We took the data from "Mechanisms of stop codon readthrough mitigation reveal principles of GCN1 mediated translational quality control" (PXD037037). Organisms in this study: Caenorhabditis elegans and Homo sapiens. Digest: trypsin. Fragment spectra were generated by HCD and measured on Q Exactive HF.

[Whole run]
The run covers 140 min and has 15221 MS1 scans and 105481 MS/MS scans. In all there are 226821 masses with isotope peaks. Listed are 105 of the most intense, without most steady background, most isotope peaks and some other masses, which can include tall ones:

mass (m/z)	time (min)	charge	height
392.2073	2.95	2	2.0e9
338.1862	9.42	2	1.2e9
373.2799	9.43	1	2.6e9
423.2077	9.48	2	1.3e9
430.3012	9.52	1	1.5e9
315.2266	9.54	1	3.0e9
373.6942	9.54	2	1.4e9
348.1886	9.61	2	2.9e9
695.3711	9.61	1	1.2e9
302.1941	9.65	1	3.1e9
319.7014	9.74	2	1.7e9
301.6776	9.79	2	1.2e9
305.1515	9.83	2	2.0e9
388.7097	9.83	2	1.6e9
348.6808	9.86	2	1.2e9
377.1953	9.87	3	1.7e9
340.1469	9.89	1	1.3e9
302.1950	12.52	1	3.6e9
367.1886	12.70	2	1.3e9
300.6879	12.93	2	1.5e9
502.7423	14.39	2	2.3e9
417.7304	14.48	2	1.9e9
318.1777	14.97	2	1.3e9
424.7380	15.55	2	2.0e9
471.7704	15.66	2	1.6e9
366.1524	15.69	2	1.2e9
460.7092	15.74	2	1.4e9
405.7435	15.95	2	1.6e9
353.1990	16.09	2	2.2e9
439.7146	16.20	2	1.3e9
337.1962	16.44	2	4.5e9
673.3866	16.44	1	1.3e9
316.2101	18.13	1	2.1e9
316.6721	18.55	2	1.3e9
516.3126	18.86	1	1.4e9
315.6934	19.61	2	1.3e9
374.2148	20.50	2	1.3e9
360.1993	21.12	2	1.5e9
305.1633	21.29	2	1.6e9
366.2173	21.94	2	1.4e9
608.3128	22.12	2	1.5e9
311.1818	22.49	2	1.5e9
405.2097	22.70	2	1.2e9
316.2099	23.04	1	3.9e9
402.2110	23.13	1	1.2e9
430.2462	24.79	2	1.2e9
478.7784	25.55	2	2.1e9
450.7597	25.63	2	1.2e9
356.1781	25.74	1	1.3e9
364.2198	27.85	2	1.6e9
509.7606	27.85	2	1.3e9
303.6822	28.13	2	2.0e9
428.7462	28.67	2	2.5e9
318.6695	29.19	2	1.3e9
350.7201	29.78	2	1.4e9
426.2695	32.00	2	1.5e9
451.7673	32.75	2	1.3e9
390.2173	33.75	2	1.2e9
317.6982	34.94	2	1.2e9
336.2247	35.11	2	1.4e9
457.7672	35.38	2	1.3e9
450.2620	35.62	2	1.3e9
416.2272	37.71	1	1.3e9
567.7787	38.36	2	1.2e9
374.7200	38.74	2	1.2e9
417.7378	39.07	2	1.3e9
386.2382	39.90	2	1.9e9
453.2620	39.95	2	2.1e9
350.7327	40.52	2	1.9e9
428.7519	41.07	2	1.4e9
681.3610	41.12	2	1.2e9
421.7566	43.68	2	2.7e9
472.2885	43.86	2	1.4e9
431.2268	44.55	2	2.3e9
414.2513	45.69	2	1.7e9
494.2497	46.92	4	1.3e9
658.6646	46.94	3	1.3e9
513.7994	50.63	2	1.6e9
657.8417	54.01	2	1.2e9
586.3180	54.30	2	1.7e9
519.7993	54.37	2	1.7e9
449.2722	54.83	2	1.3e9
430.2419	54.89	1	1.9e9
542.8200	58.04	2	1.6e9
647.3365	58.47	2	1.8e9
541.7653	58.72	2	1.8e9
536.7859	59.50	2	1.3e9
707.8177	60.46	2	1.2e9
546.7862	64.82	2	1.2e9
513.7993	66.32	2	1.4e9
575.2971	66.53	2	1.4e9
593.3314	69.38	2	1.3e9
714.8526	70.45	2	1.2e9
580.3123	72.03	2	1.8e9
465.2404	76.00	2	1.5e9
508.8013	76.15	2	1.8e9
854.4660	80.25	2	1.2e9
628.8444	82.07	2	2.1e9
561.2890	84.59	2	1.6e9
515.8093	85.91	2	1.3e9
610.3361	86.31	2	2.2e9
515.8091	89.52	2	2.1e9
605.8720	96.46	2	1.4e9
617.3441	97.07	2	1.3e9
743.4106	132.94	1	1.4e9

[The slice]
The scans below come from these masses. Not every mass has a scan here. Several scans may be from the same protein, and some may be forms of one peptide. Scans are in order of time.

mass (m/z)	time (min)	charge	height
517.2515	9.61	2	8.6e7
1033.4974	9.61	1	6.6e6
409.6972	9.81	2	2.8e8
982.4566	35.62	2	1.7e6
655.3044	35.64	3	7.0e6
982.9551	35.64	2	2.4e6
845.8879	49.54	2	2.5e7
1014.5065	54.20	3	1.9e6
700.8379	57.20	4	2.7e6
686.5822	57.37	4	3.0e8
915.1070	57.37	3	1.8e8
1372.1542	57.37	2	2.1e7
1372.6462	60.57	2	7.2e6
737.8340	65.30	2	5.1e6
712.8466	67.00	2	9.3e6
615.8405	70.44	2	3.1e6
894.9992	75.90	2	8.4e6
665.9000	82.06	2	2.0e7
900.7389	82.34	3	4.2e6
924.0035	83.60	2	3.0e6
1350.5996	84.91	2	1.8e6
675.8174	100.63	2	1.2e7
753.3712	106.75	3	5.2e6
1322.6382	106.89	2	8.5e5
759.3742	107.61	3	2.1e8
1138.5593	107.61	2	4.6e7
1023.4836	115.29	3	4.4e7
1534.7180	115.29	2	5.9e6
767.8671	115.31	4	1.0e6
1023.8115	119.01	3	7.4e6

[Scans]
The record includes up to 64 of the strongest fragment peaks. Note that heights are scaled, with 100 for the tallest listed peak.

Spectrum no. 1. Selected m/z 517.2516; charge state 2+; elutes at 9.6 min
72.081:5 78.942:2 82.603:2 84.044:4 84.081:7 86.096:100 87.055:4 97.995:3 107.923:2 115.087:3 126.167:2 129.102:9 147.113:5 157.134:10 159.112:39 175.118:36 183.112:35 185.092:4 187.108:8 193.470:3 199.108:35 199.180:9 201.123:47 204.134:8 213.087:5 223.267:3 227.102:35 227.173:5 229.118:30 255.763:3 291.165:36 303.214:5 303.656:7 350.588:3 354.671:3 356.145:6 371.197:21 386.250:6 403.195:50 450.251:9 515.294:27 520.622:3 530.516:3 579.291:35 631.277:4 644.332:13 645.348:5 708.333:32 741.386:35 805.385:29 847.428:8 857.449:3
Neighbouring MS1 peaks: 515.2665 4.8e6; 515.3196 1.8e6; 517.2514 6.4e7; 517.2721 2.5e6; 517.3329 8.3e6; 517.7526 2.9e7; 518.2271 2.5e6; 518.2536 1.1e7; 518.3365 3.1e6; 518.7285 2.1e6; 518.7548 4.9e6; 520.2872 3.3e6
Fragment assignments:
175.118 y1 +R
303.214 y2 +K
450.251 y3 +M(ox)
579.291 y4 +E
708.333 y5 +E
354.671 y5^2
805.385 y6 +P
403.195 y6^2
229.118 b2 +LD
386.250 y3-CH4SO
515.294 y4-CH4SO
644.332 y5-CH4SO
741.386 y6-CH4SO
371.197 y6-CH4SO^2
201.123 a2
185.092 internal-DP-CO
199.108 internal-PE-CO
213.087 internal-DP
227.102 internal-PE
356.145 internal-PEE
631.277 internal-PEEM(ox)K
84.044 Imm-E-H2O
84.081 Imm-K-NH3
86.096 Imm-L/I
Sequence: LDPEEM(ox)KR, probability 95%
Source protein: Mitochondrial import receptor subunit TOM5 homolog (TOMM5, Q8N4H5, Homo sapiens)

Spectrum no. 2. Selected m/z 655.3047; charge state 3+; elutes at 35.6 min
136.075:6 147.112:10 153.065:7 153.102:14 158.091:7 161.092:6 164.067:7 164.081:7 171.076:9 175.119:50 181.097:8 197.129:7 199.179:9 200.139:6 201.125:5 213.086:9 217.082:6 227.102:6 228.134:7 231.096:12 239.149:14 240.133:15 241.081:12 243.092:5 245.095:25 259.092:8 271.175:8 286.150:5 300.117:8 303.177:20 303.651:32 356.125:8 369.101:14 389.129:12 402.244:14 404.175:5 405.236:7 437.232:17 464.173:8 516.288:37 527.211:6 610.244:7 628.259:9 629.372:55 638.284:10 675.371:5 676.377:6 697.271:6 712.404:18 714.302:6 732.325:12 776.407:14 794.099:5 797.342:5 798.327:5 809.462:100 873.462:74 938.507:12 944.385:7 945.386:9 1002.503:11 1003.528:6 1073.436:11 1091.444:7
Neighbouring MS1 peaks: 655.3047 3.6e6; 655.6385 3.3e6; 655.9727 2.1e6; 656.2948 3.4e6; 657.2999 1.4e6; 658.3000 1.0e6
Fragment assignments:
175.119 y1 +R
303.177 y2 +Q
402.244 y3 +V
516.288 y4 +N
629.372 y5 +L
776.407 y6 +M(ox)
873.462 y7 +P
437.232 y7^2
1002.503 y8 +E
1091.444 b10
158.091 y1-NH3
286.150 y2-NH3
712.404 y6-CH4SO
809.462 y7-CH4SO
405.236 y7-CH4SO^2
938.507 y8-CH4SO
239.149 b2-H2O
240.133 b2-NH3
527.211 b5-NH3
628.259 b6-NH3
714.302 b7-H2O
945.386 b9-NH3
1073.436 b10-H2O
200.139 internal-LN-CO
213.086 internal-TE-H2O
217.082 internal-DT
227.102 internal-EP
228.134 internal-LN
231.096 internal-TE
241.081 internal-EE-H2O
245.095 internal-PM(ox)
259.092 internal-EE
389.129 internal-N(deam)GDT
Sequence: QKN(deam)GDTSTEEPM(ox)LNVQR, probability 98%
Source protein: Small ribosomal subunit protein mS34 (MRPS34, P82930, Homo sapiens)

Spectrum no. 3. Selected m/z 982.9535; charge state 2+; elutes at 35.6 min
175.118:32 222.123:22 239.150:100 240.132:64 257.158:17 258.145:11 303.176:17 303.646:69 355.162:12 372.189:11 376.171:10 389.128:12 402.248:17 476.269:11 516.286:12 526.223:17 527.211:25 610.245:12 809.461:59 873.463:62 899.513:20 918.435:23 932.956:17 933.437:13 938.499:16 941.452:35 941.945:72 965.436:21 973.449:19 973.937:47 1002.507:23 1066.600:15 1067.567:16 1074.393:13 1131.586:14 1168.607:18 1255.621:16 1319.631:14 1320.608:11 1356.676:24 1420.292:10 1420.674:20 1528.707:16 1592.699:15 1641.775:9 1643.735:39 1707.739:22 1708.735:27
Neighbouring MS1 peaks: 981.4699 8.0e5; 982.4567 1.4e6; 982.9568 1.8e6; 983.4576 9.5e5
Fragment assignments:
175.118 y1 +R
303.176 y2 +Q
402.248 y3 +V
516.286 y4 +N
873.463 y7 +PM(ox)L
1002.507 y8 +E
1319.631 y11 +STE
1420.674 y12 +T
1592.699 y14 +GD
1707.739 y15 +N(deam)
918.435 y16^2 +K
257.158 b2 +QK
372.189 b3 +N(deam)
809.461 y7-CH4SO
1255.621 y11-CH4SO
1356.676 y12-CH4SO
239.150 b2-H2O
240.132 b2-NH3
355.162 b3-NH3
526.223 b5-H2O
527.211 b5-NH3
1643.735 b15-H2O
973.449 parent-H2O^2
973.937 parent-NH3^2
389.128 internal-N(deam)GDT
1708.735 y15 13C
Sequence: QKN(deam)GDTSTEEPM(ox)LNVQR with an M+1 precursor, probability 90%
Source protein: Small ribosomal subunit protein mS34 (MRPS34, P82930, Homo sapiens)

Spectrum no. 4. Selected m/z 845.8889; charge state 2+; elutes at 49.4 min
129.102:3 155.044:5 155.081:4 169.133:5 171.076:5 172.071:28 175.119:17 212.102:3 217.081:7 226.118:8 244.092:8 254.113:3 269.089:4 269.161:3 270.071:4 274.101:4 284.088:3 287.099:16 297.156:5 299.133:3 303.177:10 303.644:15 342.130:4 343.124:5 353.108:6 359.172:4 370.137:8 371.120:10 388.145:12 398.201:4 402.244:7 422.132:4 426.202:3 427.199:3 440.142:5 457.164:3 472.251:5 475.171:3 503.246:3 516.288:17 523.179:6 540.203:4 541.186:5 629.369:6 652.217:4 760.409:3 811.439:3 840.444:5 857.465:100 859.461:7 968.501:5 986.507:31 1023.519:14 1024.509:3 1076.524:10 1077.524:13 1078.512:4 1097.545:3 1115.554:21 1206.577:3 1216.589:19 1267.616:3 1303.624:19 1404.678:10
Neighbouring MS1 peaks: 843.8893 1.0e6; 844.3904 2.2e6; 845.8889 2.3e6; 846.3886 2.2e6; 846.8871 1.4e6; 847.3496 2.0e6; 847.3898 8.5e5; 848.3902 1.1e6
Compared with scan 2, this peptide measures about 273.13 Da lighter. The peaks in common include that scan's y1, y2, y3, y4 and y5.
Fragment assignments:
175.119 y1 +R
303.177 y2 +Q
402.244 y3 +V
516.288 y4 +N
629.369 y5 +L
760.409 y6 +M
857.465 y7 +P
986.507 y8 +E
1115.554 y9 +E
1216.589 y10 +T
1303.624 y11 +S
1404.678 y12 +T
172.071 b2 +NG
287.099 b3 +D
388.145 b4 +T
475.171 b5 +S
840.444 y7-NH3
968.501 y8-H2O
1097.545 y9-H2O
155.044 b2-NH3
269.089 b3-H2O
270.071 b3-NH3
370.137 b4-H2O
371.120 b4-NH3
457.164 b5-H2O
217.081 internal-DT
274.101 internal-GDT
359.172 internal-MLN
Sequence: NGDTSTEEPMLNVQR, probability 99%
Source protein: Small ribosomal subunit protein mS34 (MRPS34, P82930, Homo sapiens)

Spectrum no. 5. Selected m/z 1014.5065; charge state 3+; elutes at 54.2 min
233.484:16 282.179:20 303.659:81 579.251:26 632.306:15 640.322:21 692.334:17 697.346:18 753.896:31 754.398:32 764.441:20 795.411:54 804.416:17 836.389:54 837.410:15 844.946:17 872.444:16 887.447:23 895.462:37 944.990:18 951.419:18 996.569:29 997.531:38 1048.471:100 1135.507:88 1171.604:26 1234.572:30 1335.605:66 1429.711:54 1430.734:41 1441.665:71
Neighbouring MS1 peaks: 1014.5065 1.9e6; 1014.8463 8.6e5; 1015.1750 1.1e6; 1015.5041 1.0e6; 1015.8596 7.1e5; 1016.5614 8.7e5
Fragment assignments:
579.251 y6
692.334 y7 +L
836.389 y9 +GS
951.419 y10 +D
1048.471 y11 +P
1135.507 y12 +S
1234.572 y13 +V
1335.605 y14 +T
764.441 b6
640.322 b11^2
753.896 b13^2 +LN
804.416 b14^2 +T
997.531 b18^2
282.179 b2-NH3
795.411 b14-H2O^2
844.946 b15-H2O^2
895.462 b16-H2O^2
944.990 b17-H2O^2
754.398 b13^2 13C
Sequence: LK(cam)TNHIGHTGYLNTVTVSPDGSLC(cam)ASGGK, probability 35%
Source protein: Small ribosomal subunit protein RACK1 (RACK1, P63244, Homo sapiens), if the peptide is right

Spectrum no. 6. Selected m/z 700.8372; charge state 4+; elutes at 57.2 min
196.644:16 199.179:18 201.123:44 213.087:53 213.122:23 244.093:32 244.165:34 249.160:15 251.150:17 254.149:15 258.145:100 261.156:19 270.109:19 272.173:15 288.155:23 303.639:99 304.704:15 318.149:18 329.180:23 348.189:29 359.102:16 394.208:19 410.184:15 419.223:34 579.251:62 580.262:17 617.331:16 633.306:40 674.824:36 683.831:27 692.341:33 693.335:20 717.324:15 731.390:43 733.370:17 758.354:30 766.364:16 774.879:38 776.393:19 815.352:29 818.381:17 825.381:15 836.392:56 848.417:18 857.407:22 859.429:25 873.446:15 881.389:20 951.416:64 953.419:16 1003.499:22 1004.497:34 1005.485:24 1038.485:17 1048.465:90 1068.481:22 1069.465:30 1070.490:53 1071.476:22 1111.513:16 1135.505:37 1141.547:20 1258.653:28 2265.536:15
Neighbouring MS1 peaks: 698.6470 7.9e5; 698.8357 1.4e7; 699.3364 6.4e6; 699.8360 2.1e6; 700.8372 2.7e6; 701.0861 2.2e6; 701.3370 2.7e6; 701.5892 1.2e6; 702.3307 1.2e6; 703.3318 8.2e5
Fragment assignments:
261.156 y3 +GGK
348.189 y4 +S
419.223 y5 +A
579.251 y6 +C(cam)
692.341 y7 +L
836.392 y9 +GS
951.416 y10 +D
1048.465 y11 +P
1135.505 y12 +S
825.381 y17^2
410.184 b3 +TNH(cam)
818.381 b7
1038.485 b9 +GY
633.306 b11^2 +LN
683.831 b12^2 +T
733.370 b13^2 +V
857.407 b8-H2O
674.824 b12-H2O^2
774.879 b14-H2O^2
258.145 internal-GSL
270.109 internal-PDG
288.155 internal-TVS
329.180 internal-LNT
Sequence: TNH(cam)IGHTGYLNTVTVSPDGSLC(cam)ASGGK, probability 55% / (cam)-TNHIGHTGYLNTVTVSPDGSLC(cam)ASGGK, probability 10%
Positional isomers that this scan does not fully resolve.
Source protein: Small ribosomal subunit protein RACK1 (RACK1, P63244, Homo sapiens), if the peptide is right

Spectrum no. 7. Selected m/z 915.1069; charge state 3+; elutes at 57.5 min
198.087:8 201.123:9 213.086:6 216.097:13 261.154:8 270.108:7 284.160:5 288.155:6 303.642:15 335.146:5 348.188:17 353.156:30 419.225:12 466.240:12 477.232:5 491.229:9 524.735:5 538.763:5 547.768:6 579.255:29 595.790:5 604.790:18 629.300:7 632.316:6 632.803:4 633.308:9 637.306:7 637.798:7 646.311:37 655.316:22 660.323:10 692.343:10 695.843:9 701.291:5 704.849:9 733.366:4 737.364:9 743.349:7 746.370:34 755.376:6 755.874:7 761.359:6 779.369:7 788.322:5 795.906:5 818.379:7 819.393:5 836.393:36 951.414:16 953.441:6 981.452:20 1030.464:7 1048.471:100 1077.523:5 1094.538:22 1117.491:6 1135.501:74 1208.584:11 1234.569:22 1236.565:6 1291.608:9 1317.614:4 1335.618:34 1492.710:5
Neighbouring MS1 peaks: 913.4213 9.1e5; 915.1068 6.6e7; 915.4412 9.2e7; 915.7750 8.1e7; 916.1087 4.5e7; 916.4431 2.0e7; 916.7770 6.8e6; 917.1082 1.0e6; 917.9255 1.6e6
Fragment assignments:
261.154 y3 +GGK
348.188 y4 +S
419.225 y5 +A
579.255 y6 +C(cam)
692.343 y7 +L
779.369 y8 +S
836.393 y9 +G
951.414 y10 +D
1048.471 y11 +P
524.735 y11^2
1135.501 y12 +S
1234.569 y13 +V
1335.618 y14 +T
216.097 b2 +TN
353.156 b3 +H
466.240 b4 +I
660.323 b6 +GH
761.359 b7 +T
818.379 b8 +G
981.452 b9 +Y
491.229 b9^2
1094.538 b10 +L
547.768 b10^2
1208.584 b11 +N
604.790 b11^2
655.316 b12^2 +T
704.849 b13^2 +V
755.376 b14^2 +T
1030.464 y11-H2O
1117.491 y12-H2O
1317.614 y14-H2O
198.087 b2-H2O
335.146 b3-H2O
743.349 b7-H2O
538.763 b10-H2O^2
595.790 b11-H2O^2
1291.608 b12-H2O
646.311 b12-H2O^2
695.843 b13-H2O^2
1492.710 b14-NH3
746.370 b14-H2O^2
795.906 b15-H2O^2
201.123 internal-TV
213.086 internal-PD
270.108 internal-PDG
284.160 internal-VSP
288.155 internal-TVS
755.874 b14^2 13C
Sequence: TNHIGHTGYLNTVTVSPDGSLC(cam)ASGGK, probability 99%
Source protein: Small ribosomal subunit protein RACK1 (RACK1, P63244, Homo sapiens)

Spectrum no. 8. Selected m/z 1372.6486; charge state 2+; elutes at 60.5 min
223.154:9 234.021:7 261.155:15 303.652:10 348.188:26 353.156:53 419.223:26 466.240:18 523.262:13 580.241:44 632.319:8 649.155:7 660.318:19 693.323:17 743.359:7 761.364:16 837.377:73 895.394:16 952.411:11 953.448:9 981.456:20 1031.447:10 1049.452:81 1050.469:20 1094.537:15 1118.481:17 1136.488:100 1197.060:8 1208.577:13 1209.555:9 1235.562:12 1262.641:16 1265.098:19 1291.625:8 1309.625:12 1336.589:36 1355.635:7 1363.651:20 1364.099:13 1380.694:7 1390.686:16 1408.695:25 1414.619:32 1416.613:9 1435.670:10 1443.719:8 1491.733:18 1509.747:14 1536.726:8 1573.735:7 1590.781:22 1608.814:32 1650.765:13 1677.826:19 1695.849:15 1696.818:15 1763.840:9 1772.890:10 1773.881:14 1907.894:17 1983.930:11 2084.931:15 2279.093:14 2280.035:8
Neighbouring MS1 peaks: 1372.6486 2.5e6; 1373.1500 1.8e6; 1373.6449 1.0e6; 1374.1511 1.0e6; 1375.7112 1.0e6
Fragment assignments: none
Sequence: none found

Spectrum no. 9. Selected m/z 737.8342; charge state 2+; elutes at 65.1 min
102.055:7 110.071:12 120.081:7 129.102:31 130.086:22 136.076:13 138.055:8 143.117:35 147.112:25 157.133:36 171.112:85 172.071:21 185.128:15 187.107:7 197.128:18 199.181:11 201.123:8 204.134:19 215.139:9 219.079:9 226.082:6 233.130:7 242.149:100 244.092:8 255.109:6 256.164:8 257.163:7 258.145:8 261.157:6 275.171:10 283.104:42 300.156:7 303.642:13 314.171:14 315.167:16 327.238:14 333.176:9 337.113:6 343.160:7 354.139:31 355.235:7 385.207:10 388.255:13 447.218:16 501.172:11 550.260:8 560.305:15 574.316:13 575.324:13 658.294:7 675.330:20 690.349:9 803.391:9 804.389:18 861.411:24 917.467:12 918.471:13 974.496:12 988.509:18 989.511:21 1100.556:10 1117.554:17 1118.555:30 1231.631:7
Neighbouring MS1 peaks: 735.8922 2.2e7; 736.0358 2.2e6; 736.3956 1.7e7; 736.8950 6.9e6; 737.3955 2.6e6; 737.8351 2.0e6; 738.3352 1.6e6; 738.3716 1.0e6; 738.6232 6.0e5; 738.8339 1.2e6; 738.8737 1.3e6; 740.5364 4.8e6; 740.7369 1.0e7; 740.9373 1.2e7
Fragment assignments:
147.112 y1 +K
204.134 y2 +G
333.176 y3 +E
447.218 y4 +N
560.305 y5 +L
675.330 y6 +D
861.411 y7 +W
974.496 y8 +L
283.104 b3 +D(-h2o)GQ
354.139 b4 +A
501.172 b5 +M(ox)
129.102 y1-H2O
130.086 y1-NH3
187.107 y2-NH3
315.167 y3-H2O
337.113 b4-NH3
550.260 b6-CH4SO
255.109 a3
343.160 internal-DLN
102.055 Imm-E
Sequence: D(-h2o)GQAM(ox)LWDLNEGK, probability 85%
Source protein: Small ribosomal subunit protein RACK1 (RACK1, P63244, Homo sapiens) (or a close relative)

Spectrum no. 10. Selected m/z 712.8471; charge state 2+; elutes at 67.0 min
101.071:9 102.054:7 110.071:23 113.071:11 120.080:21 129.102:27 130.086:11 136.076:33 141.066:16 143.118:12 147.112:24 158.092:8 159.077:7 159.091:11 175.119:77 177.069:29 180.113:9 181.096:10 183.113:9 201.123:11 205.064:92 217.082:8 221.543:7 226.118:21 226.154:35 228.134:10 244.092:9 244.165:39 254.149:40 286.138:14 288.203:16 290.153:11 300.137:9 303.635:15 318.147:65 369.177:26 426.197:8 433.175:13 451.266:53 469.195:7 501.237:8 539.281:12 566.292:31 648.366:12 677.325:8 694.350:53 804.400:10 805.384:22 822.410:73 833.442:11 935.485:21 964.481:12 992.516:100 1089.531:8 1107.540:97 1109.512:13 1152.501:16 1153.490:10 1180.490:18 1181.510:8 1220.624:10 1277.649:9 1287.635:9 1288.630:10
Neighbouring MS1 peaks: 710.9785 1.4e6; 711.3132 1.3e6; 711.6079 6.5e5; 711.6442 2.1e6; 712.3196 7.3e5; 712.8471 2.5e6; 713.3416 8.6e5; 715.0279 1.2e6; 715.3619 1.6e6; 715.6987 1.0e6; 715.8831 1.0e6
Fragment assignments:
175.119 y1 +R
288.203 y2 +I
451.266 y3 +Y
566.292 y4 +D
694.350 y5 +Q
822.410 y6 +Q
935.485 y7 +L
992.516 y8 +G
1107.540 y9 +D
1220.624 y10 +L
1277.649 y11 +G
205.064 b2 +M(ox)G
318.147 b3 +L
433.175 b4 +D
158.092 y1-NH3
677.325 y5-NH3
804.400 y6-H2O
805.384 y6-NH3
1089.531 y9-H2O
141.066 b2-CH4SO
254.149 b3-CH4SO
300.137 b3-H2O
369.177 b4-CH4SO
426.197 b5-CH4SO
539.281 b6-CH4SO
177.069 a2
290.153 a3
244.092 internal-QD
286.138 internal-GLD
101.071 Imm-Q
136.076 Imm-Y
Sequence: M(ox)GLDGLQQDYIR, probability 99%
Source protein: Calcium-transporting ATPase type 2C member 1 (ATP2C1, P98194, Homo sapiens)

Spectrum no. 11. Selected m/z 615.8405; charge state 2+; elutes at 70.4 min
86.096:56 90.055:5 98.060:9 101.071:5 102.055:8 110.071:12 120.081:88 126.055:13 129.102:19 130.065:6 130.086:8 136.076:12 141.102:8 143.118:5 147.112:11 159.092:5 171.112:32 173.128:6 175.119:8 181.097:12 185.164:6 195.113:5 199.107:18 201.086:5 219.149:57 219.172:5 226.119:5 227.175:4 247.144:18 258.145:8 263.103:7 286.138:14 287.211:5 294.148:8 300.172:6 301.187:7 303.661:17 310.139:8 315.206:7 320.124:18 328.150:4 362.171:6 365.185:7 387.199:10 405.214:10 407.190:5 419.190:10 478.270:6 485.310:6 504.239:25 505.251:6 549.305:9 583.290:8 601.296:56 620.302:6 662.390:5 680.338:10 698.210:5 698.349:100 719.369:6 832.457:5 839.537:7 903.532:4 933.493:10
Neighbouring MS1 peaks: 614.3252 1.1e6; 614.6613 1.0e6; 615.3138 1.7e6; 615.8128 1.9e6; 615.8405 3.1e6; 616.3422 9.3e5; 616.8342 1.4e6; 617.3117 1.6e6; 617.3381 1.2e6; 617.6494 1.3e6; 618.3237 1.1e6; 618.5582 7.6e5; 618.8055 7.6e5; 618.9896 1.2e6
Fragment assignments:
147.112 y1 +K
294.148 y2 +M(ox)
365.185 y3 +A
478.270 y4 +L
549.305 y5 +A
662.390 y6 +I
903.532 y9 +GAL
199.107 b2 +PT
328.150 b3 +E
129.102 y1-H2O
130.086 y1-NH3
301.187 y3-CH4SO
485.310 y5-CH4SO
839.537 y9-CH4SO
181.097 b2-H2O
310.139 b3-H2O
171.112 a2
86.096 Imm-L/I
102.055 Imm-E
Sequence: PTEGALIALAM(ox)K, probability 98%
Source protein: Calcium-transporting ATPase type 2C member 1 (ATP2C1, P98194, Homo sapiens)

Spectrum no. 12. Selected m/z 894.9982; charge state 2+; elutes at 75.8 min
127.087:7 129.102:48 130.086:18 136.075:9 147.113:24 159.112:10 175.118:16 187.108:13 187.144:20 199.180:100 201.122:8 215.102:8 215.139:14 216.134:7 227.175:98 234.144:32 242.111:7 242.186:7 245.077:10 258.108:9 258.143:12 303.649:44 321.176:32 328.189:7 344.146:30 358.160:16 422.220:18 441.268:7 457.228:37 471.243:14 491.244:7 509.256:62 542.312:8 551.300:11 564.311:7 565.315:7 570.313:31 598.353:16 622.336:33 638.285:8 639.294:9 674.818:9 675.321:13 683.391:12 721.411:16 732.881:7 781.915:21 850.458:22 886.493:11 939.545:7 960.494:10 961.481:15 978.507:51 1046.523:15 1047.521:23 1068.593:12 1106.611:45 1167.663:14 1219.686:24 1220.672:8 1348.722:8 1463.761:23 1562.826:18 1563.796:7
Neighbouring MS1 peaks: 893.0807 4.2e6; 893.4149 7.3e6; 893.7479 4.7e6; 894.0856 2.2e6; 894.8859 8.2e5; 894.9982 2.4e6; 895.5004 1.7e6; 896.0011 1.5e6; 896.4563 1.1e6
Fragment assignments:
147.113 y1 +K
234.144 y2 +S
321.176 y3 +S
422.220 y4 +T
509.256 y5 +S
622.336 y6 +I
721.411 y7 +V
850.458 y8 +E
978.507 y9 +Q
1106.611 y10 +K
1219.686 y11 +L
1348.722 y12 +E
1463.761 y13 +D
1562.826 y14 +V
781.915 y14^2
227.175 b2 +II
441.268 b4 +VD
570.313 b5 +E
683.391 b6 +L
939.545 b8 +KQ
1068.593 b9 +E
1167.663 b10 +V
129.102 y1-H2O
130.086 y1-NH3
216.134 y2-H2O
491.244 y5-H2O
960.494 y9-H2O
961.481 y9-NH3
199.180 a2
886.493 parent-NH3^2
187.108 internal-VD-CO
201.122 internal-IS
215.102 internal-VD
242.186 internal-LK
245.077 internal-DE
258.108 internal-QE
328.189 internal-IVD
344.146 internal-VDE
358.160 internal-DEL
457.228 internal-IVDE
Sequence: IIVDELKQEVISTSSK, probability 99%
Source protein: Small ribosomal subunit protein RACK1 (RACK1, P63244, Homo sapiens)

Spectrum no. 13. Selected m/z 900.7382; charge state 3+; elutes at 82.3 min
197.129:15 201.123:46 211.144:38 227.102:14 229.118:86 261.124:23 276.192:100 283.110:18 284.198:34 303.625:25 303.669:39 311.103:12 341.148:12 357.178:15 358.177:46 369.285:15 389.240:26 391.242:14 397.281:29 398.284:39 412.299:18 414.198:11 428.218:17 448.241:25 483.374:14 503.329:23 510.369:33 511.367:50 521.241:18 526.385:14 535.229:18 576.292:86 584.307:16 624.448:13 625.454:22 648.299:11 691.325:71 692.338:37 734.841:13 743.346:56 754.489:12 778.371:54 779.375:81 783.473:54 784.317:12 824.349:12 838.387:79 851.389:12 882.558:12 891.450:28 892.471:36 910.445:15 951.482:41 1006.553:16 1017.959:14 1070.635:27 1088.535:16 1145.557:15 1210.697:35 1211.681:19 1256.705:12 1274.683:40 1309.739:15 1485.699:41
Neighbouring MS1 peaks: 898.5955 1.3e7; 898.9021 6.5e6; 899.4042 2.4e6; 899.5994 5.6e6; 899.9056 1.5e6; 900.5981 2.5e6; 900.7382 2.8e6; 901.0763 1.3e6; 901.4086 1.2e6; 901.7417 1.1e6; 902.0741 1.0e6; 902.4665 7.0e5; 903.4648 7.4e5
Fragment assignments:
576.292 y4
691.325 y5 +N(deam)
838.387 y6 +F
951.482 y7 +I
1088.535 y8 +H
1145.557 y9 +G
1485.699 y12 +PEN
743.346 y12^2
851.389 y14^2 +TD
229.118 b2 +VE
734.841 y12-NH3^2
584.307 b5-H2O
201.123 a2
341.148 internal-PEN
521.241 internal-YPIM(ox)
535.229 internal-PENGH
Sequence: VEYPIM(ox)YSTDPENGHIFN(deam)C(cam)IQR, probability 90%
Source protein: Glutathione S-transferase 3, mitochondrial (MGST3, O14880, Homo sapiens)

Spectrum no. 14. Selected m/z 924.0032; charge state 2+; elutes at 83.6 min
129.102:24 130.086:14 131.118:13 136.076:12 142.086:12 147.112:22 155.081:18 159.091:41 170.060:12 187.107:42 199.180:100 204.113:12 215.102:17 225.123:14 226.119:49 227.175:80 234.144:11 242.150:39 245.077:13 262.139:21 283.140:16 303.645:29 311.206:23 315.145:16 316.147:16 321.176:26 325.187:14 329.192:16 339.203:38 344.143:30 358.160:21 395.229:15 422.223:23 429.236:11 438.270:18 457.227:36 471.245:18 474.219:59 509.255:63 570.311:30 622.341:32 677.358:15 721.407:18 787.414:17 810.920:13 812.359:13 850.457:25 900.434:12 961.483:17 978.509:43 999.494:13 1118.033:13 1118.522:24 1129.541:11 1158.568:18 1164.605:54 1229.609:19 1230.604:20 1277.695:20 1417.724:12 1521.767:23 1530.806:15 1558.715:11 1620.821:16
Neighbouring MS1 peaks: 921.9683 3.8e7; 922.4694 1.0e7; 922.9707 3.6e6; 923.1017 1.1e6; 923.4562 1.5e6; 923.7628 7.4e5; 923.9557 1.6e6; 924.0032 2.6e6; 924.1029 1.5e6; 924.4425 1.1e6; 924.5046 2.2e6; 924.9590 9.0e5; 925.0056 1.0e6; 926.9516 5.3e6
Against scan 12, the neutral mass is about 58.01 Da heavier. Shared peaks include that scan's y2, y3, y4, y5, y6, y7, y8 and y9. Moved by the same mass, divided by the ion's charge: scan 12's y10 to 1164.605, y11 to 1277.695, y13 to 1521.767, y14 to 1620.821, y14^2 to 810.920.
Fragment assignments:
147.112 y1 +K
234.144 y2 +S
321.176 y3 +S
422.223 y4 +T
509.255 y5 +S
622.341 y6 +I
721.407 y7 +V
850.457 y8 +E
978.509 y9 +Q
1164.605 y10 +K(cm)
1277.695 y11 +L
1521.767 y13 +DE
1620.821 y14 +V
810.920 y14^2
227.175 b2 +II
570.311 b5 +VDE
129.102 y1-H2O
130.086 y1-NH3
961.483 y9-NH3
199.180 a2
187.107 internal-VD-CO
215.102 internal-VD
245.077 internal-DE
344.143 internal-VDE
358.160 internal-DEL
429.236 internal-ELK(cm)
457.227 internal-IVDE
Sequence: IIVDELK(cm)QEVISTSSK, probability 75%
Source protein: Small ribosomal subunit protein RACK1 (RACK1, P63244, Homo sapiens), if the peptide is right

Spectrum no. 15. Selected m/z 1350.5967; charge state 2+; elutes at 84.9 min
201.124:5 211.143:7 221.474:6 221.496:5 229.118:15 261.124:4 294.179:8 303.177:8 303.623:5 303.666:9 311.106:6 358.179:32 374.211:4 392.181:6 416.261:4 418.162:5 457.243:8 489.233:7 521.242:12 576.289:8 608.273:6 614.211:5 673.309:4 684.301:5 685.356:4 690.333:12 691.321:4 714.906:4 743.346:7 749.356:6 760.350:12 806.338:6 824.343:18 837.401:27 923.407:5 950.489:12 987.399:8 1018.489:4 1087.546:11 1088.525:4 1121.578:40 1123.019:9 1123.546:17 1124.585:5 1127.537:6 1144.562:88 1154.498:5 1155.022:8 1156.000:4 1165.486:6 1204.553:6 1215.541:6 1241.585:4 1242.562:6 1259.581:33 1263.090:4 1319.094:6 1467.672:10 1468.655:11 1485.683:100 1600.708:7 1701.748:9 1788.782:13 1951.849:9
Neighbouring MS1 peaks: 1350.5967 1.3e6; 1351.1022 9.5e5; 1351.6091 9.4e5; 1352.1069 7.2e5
Same neutral mass as scan 13, in a different charge state, but 3 min later. A modification may sit on another residue here, which would move the fragments between the two sites. Shared peaks include that scan's b2, y4, y12 and y12^2.
Fragment assignments:
303.177 y2 +QR
416.261 y3 +I
576.289 y4 +C(cam)
690.333 y5 +N
837.401 y6 +F
950.489 y7 +I
1087.546 y8 +H
1144.562 y9 +G
1259.581 y10 +N(deam)
1485.683 y12 +PE
743.346 y12^2
1600.708 y13 +D
1701.748 y14 +T
1788.782 y15 +S
1951.849 y16 +Y
1155.022 y19^2 +PIM(ox)
229.118 b2 +VE
392.181 b3 +Y
489.233 b4 +P
749.356 b6 +IM(ox)
1215.541 b10
673.309 y5-NH3
1127.537 y9-NH3
1242.562 y10-NH3
1467.672 y12-H2O
1468.655 y12-NH3
1123.019 y19-CH4SO^2
685.356 b6-CH4SO
923.407 b16-H2O^2
201.124 a2
211.143 internal-PI
261.124 internal-YP
311.106 internal-M(ox)Y
358.179 internal-PIM(ox)
521.242 internal-YPIM(ox)
608.273 internal-PIM(ox)YS
Sequence: VEYPIM(ox)YSTDPEN(deam)GHIFNC(cam)IQR, probability 99%
Source protein: Glutathione S-transferase 3, mitochondrial (MGST3, O14880, Homo sapiens)

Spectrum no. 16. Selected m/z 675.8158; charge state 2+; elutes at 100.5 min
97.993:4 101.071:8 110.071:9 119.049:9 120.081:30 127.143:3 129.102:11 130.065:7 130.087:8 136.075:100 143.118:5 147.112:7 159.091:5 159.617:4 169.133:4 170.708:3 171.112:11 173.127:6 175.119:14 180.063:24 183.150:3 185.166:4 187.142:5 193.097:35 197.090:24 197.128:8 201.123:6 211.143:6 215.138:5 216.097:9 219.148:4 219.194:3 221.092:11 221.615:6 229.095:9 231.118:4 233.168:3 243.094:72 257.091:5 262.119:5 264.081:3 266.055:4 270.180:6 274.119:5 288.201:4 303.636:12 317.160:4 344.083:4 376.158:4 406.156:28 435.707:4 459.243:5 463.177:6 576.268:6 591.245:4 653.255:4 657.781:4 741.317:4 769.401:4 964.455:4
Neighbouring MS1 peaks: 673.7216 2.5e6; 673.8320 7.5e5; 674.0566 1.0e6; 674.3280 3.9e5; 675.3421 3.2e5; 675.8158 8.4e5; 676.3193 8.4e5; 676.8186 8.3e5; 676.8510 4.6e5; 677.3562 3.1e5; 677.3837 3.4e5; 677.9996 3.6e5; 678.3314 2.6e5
Fragment assignments: none
Sequence: no reliable match

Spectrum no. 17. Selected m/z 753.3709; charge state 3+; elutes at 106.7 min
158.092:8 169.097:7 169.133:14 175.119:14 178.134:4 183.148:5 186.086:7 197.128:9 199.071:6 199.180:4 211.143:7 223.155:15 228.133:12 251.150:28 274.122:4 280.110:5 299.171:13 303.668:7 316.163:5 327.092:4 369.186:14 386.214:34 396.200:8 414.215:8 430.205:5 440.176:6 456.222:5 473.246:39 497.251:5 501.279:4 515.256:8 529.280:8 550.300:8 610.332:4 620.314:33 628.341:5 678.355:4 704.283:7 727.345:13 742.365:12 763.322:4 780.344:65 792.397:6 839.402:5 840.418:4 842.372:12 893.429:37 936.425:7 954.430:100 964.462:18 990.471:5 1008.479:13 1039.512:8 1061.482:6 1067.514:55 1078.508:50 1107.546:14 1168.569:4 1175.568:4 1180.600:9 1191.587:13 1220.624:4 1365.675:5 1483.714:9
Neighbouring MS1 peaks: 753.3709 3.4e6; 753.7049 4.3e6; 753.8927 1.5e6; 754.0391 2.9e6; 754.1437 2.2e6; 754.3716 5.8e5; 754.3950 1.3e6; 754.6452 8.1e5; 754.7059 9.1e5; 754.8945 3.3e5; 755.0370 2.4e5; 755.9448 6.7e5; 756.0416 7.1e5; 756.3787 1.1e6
Fragment assignments:
175.119 y1 +R
386.214 y3 +PN
473.246 y4 +S
620.314 y5 +F
780.344 y6 +C(cam)
893.429 y7 +L
964.462 y8 +A
1078.508 y9 +N
1191.587 y10 +I
251.150 b2 +HL
414.215 b3 +Y
515.256 b4 +T
628.341 b5 +L
839.402 b8 +D(-h2o)GG
954.430 b9 +D
1067.514 b10 +I
1180.600 b11 +I
1365.675 b13 +NA
158.092 y1-NH3
369.186 y3-NH3
456.222 y4-NH3
763.322 y6-NH3
1061.482 y9-NH3
396.200 b3-H2O
497.251 b4-H2O
610.332 b5-H2O
936.425 b9-H2O
223.155 a2
1039.512 a10
186.086 internal-NA
228.133 internal-IN
274.122 internal-LC(cam)
299.171 internal-INA
327.092 internal-D(-h2o)GGD
Sequence: HLYTLD(-h2o)GGDIINALC(cam)FSPNR, probability 60% / HLYTLDGGD(-h2o)IINALC(cam)FSPNR, probability 25%
Positional isomers that this scan does not fully resolve.
Source protein: Small ribosomal subunit protein RACK1 (RACK1, P63244, Homo sapiens)

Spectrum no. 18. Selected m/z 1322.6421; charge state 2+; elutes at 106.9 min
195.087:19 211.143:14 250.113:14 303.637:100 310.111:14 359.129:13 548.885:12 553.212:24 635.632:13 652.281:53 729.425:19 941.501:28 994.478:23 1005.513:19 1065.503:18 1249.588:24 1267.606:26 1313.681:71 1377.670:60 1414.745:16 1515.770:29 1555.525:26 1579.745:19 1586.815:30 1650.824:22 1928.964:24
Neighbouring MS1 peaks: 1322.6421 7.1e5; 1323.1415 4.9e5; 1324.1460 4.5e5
Fragment assignments:
1005.513 y9
1377.670 y12 +PQF
1650.824 y15 +ATT
195.087 b2 +GH
310.111 b3 +N(deam)
553.212 b5 +GW
652.281 b6 +V
994.478 b9 +TQI
1065.503 b10 +A
1267.606 b12 +TT
729.425 y7-CH4SO
941.501 y9-CH4SO
1313.681 y12-CH4SO
1515.770 y14-CH4SO
1586.815 y15-CH4SO
1249.588 b12-H2O
Sequence: GHN(deam)GWVTQIATTPQFPDM(ox)ILSASR, probability 90%
Source protein: Small ribosomal subunit protein RACK1 (RACK1, P63244, Homo sapiens)

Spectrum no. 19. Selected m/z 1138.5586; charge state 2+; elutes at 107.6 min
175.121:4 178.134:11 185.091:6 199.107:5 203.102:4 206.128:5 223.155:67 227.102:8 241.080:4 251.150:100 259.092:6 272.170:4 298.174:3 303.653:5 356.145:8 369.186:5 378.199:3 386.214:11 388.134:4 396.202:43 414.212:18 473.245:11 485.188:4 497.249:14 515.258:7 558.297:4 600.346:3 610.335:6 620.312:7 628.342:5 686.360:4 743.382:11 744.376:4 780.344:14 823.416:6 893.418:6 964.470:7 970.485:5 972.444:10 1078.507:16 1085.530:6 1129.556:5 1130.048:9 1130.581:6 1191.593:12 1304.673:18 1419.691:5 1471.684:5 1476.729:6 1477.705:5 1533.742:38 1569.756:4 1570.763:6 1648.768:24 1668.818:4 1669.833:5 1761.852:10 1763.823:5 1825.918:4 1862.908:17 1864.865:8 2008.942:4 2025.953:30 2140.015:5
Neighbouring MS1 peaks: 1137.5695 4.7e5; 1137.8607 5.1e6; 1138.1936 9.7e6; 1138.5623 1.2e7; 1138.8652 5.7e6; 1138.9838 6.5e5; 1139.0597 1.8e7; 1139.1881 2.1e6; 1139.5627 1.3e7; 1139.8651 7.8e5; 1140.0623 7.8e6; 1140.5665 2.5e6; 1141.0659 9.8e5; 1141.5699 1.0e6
Fragment assignments:
175.121 y1 +R
386.214 y3 +PN
473.245 y4 +S
620.312 y5 +F
780.344 y6 +C(cam)
893.418 y7 +L
964.470 y8 +A
1078.507 y9 +N
1191.593 y10 +I
1304.673 y11 +I
1419.691 y12 +D
1476.729 y13 +G
1533.742 y14 +G
1648.768 y15 +D
1761.852 y16 +L
1862.908 y17 +T
2025.953 y18 +Y
251.150 b2 +HL
414.212 b3 +Y
515.258 b4 +T
628.342 b5 +L
743.382 b6 +D
972.444 b9 +GGD
1085.530 b10 +I
369.186 y3-NH3
2008.942 y18-NH3
396.202 b3-H2O
497.249 b4-H2O
610.335 b5-H2O
223.155 a2
600.346 a5
1129.556 parent-H2O^2
1130.048 parent-NH3^2
185.091 internal-SP
378.199 internal-LYT
Sequence: HLYTLDGGDIINALC(cam)FSPNR, probability 99%
Source protein: Small ribosomal subunit protein RACK1 (RACK1, P63244, Homo sapiens)
Probable co-eluting peptide: TTIPEEEEEEEEAAGVVVEEELFHQQGTPR, charge 3, m/z 1137.85; its peaks: b2 203.102, y2 272.170, y5 558.297, y6 686.360, y7 823.416, y8 970.485, y13 1569.756

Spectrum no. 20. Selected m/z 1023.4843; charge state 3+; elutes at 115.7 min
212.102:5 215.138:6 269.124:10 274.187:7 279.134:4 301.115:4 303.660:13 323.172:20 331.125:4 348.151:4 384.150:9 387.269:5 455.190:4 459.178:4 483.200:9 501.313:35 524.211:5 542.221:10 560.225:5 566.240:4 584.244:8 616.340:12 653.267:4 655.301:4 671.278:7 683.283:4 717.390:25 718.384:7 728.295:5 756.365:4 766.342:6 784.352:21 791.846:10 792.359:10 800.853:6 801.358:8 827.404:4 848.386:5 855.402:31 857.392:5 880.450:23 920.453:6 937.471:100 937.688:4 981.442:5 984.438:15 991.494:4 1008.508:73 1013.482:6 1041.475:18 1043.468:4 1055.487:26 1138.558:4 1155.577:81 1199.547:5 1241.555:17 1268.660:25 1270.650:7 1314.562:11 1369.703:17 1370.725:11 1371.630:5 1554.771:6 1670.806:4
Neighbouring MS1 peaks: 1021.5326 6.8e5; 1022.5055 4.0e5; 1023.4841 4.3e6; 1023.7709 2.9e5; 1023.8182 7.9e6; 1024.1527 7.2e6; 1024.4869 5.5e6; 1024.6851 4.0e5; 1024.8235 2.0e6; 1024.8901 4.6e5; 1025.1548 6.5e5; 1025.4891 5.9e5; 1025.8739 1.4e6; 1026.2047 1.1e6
Fragment assignments:
274.187 y2 +VR
387.269 y3 +L
501.313 y4 +N
616.340 y5 +D
717.390 y6 +T
880.450 y7 +Y
937.471 y8 +G
1008.508 y9 +A
1155.577 y10 +F
1268.660 y11 +L
1369.703 y12 +T
1554.771 y14 +GQ
683.283 b6
984.438 b9 +TSL
1055.487 b10 +A
1241.555 b11 +W
920.453 y8-NH3
1138.558 y10-NH3
215.138 internal-TL
301.115 internal-DGQ
323.172 internal-PPQ
331.125 internal-TDN
483.200 internal-PPQC(cam)
584.244 internal-PPQC(cam)T
671.278 internal-PPQC(cam)TS
Sequence: AEPPQC(cam)TSLAWSADGQTLFAGYTDNLVR, probability 99%
Source protein: Small ribosomal subunit protein RACK1 (RACK1, P63244, Homo sapiens)

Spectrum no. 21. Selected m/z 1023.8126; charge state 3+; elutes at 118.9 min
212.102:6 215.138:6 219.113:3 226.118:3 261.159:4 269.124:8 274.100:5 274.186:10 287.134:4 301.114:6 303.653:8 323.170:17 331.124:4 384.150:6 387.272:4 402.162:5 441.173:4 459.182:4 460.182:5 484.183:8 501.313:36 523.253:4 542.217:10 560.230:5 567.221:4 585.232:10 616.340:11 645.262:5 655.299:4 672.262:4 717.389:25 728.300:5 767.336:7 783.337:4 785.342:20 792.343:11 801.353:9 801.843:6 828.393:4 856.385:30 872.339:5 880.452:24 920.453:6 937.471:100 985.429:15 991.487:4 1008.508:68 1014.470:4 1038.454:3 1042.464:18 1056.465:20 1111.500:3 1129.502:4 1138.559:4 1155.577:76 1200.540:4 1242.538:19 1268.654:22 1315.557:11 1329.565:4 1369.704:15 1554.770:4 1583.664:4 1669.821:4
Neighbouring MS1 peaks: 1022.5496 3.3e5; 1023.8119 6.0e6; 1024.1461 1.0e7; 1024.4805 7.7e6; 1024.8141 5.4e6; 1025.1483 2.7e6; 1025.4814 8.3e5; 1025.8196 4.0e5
Relative to scan 20, the neutral mass is about 0.98 Da heavier. Recurring here: that scan's y6, y7, y8, y9, y10, y11, y12 and y14. Moved by the same mass: scan 20's b9 to 985.429, b10 to 1056.465, b11 to 1242.538.
Fragment assignments:
274.186 y2 +VR
387.272 y3 +L
501.313 y4 +N
616.340 y5 +D
717.389 y6 +T
880.452 y7 +Y
937.471 y8 +G
1008.508 y9 +A
1155.577 y10 +F
1268.654 y11 +L
1369.704 y12 +T
1554.770 y14 +GQ
1669.821 y15 +D
872.339 b8
985.429 b9 +L
1056.465 b10 +A
1242.538 b11 +W
1329.565 b12 +S
920.453 y8-NH3
991.487 y9-NH3
1138.559 y10-NH3
1038.454 b10-H2O
215.138 internal-TL
219.113 internal-FA
261.159 internal-LF
269.124 internal-GQT-H2O
287.134 internal-GQT
301.114 internal-DGQ
331.124 internal-TDN
402.162 internal-DGQT
460.182 internal-WSAD
484.183 internal-PPQ(deam)C(cam)
585.232 internal-PPQ(deam)C(cam)T
672.262 internal-PPQ(deam)C(cam)TS
Sequence: AEPPQ(deam)C(cam)TSLAWSADGQTLFAGYTDNLVR, probability 70%
Source protein: Small ribosomal subunit protein RACK1 (RACK1, P63244, Homo sapiens), if the peptide is right

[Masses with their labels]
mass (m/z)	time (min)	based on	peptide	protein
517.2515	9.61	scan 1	LDPEEM(ox)KR	TOMM5
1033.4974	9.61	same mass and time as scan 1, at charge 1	LDPEEM(ox)KR	TOMM5
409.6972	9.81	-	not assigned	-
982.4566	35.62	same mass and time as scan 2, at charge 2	QKN(deam)GDTSTEEPM(ox)LNVQR	MRPS34
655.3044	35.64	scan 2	QKN(deam)GDTSTEEPM(ox)LNVQR	MRPS34
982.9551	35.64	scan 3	QKN(deam)GDTSTEEPM(ox)LNVQR with an M+1 precursor	MRPS34
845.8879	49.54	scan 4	NGDTSTEEPMLNVQR	MRPS34
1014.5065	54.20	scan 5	LK(cam)TNHIGHTGYLNTVTVSPDGSLC(cam)ASGGK (only a guess)	RACK1, if the peptide is right
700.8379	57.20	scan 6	TNH(cam)IGHTGYLNTVTVSPDGSLC(cam)ASGGK (uncertain)	RACK1, if the peptide is right
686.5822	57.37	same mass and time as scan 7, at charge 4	TNHIGHTGYLNTVTVSPDGSLC(cam)ASGGK	RACK1
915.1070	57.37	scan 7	TNHIGHTGYLNTVTVSPDGSLC(cam)ASGGK	RACK1
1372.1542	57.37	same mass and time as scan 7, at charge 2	TNHIGHTGYLNTVTVSPDGSLC(cam)ASGGK	RACK1
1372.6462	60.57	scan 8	not assigned	-
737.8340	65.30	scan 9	D(-h2o)GQAM(ox)LWDLNEGK	RACK1 (or a close relative)
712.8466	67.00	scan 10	M(ox)GLDGLQQDYIR	ATP2C1
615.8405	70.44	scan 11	PTEGALIALAM(ox)K	ATP2C1
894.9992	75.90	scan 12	IIVDELKQEVISTSSK	RACK1
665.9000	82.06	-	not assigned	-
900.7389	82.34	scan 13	VEYPIM(ox)YSTDPENGHIFN(deam)C(cam)IQR	MGST3
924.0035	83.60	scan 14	IIVDELK(cm)QEVISTSSK (uncertain)	RACK1, if the peptide is right
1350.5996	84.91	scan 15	VEYPIM(ox)YSTDPEN(deam)GHIFNC(cam)IQR	MGST3
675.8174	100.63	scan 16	not assigned	-
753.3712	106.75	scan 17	HLYTLD(-h2o)GGDIINALC(cam)FSPNR (site uncertain)	RACK1
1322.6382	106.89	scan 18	GHN(deam)GWVTQIATTPQFPDM(ox)ILSASR	RACK1
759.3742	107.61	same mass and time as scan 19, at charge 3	HLYTLDGGDIINALC(cam)FSPNR	RACK1
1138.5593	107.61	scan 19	HLYTLDGGDIINALC(cam)FSPNR	RACK1
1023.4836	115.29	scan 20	AEPPQC(cam)TSLAWSADGQTLFAGYTDNLVR	RACK1
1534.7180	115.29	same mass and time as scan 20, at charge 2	AEPPQC(cam)TSLAWSADGQTLFAGYTDNLVR	RACK1
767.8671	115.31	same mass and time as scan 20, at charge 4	AEPPQC(cam)TSLAWSADGQTLFAGYTDNLVR	RACK1
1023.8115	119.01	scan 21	AEPPQ(deam)C(cam)TSLAWSADGQTLFAGYTDNLVR (uncertain)	RACK1, if the peptide is right

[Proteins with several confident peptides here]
- Scans 2, 3 and 4: 2 peptides of Small ribosomal subunit protein mS34 (MRPS34, P82930, Homo sapiens). These scans cover residues 179-195 of its 218 residues.
- Scans 7, 9, 12, 17, 18, 19 and 20: 6 peptides of Small ribosomal subunit protein RACK1 (RACK1, P63244, Homo sapiens). These scans cover residues 13-36, 186-245 and 265-308 of its 317 residues. 1 of the peptides could also come from a close relative. Scans 5, 6, 14 and 21 may belong here too.
- Scans 10 and 11: 2 peptides of Calcium-transporting ATPase type 2C member 1 (ATP2C1, P98194, Homo sapiens). These scans cover residues 425-448 of its 919 residues.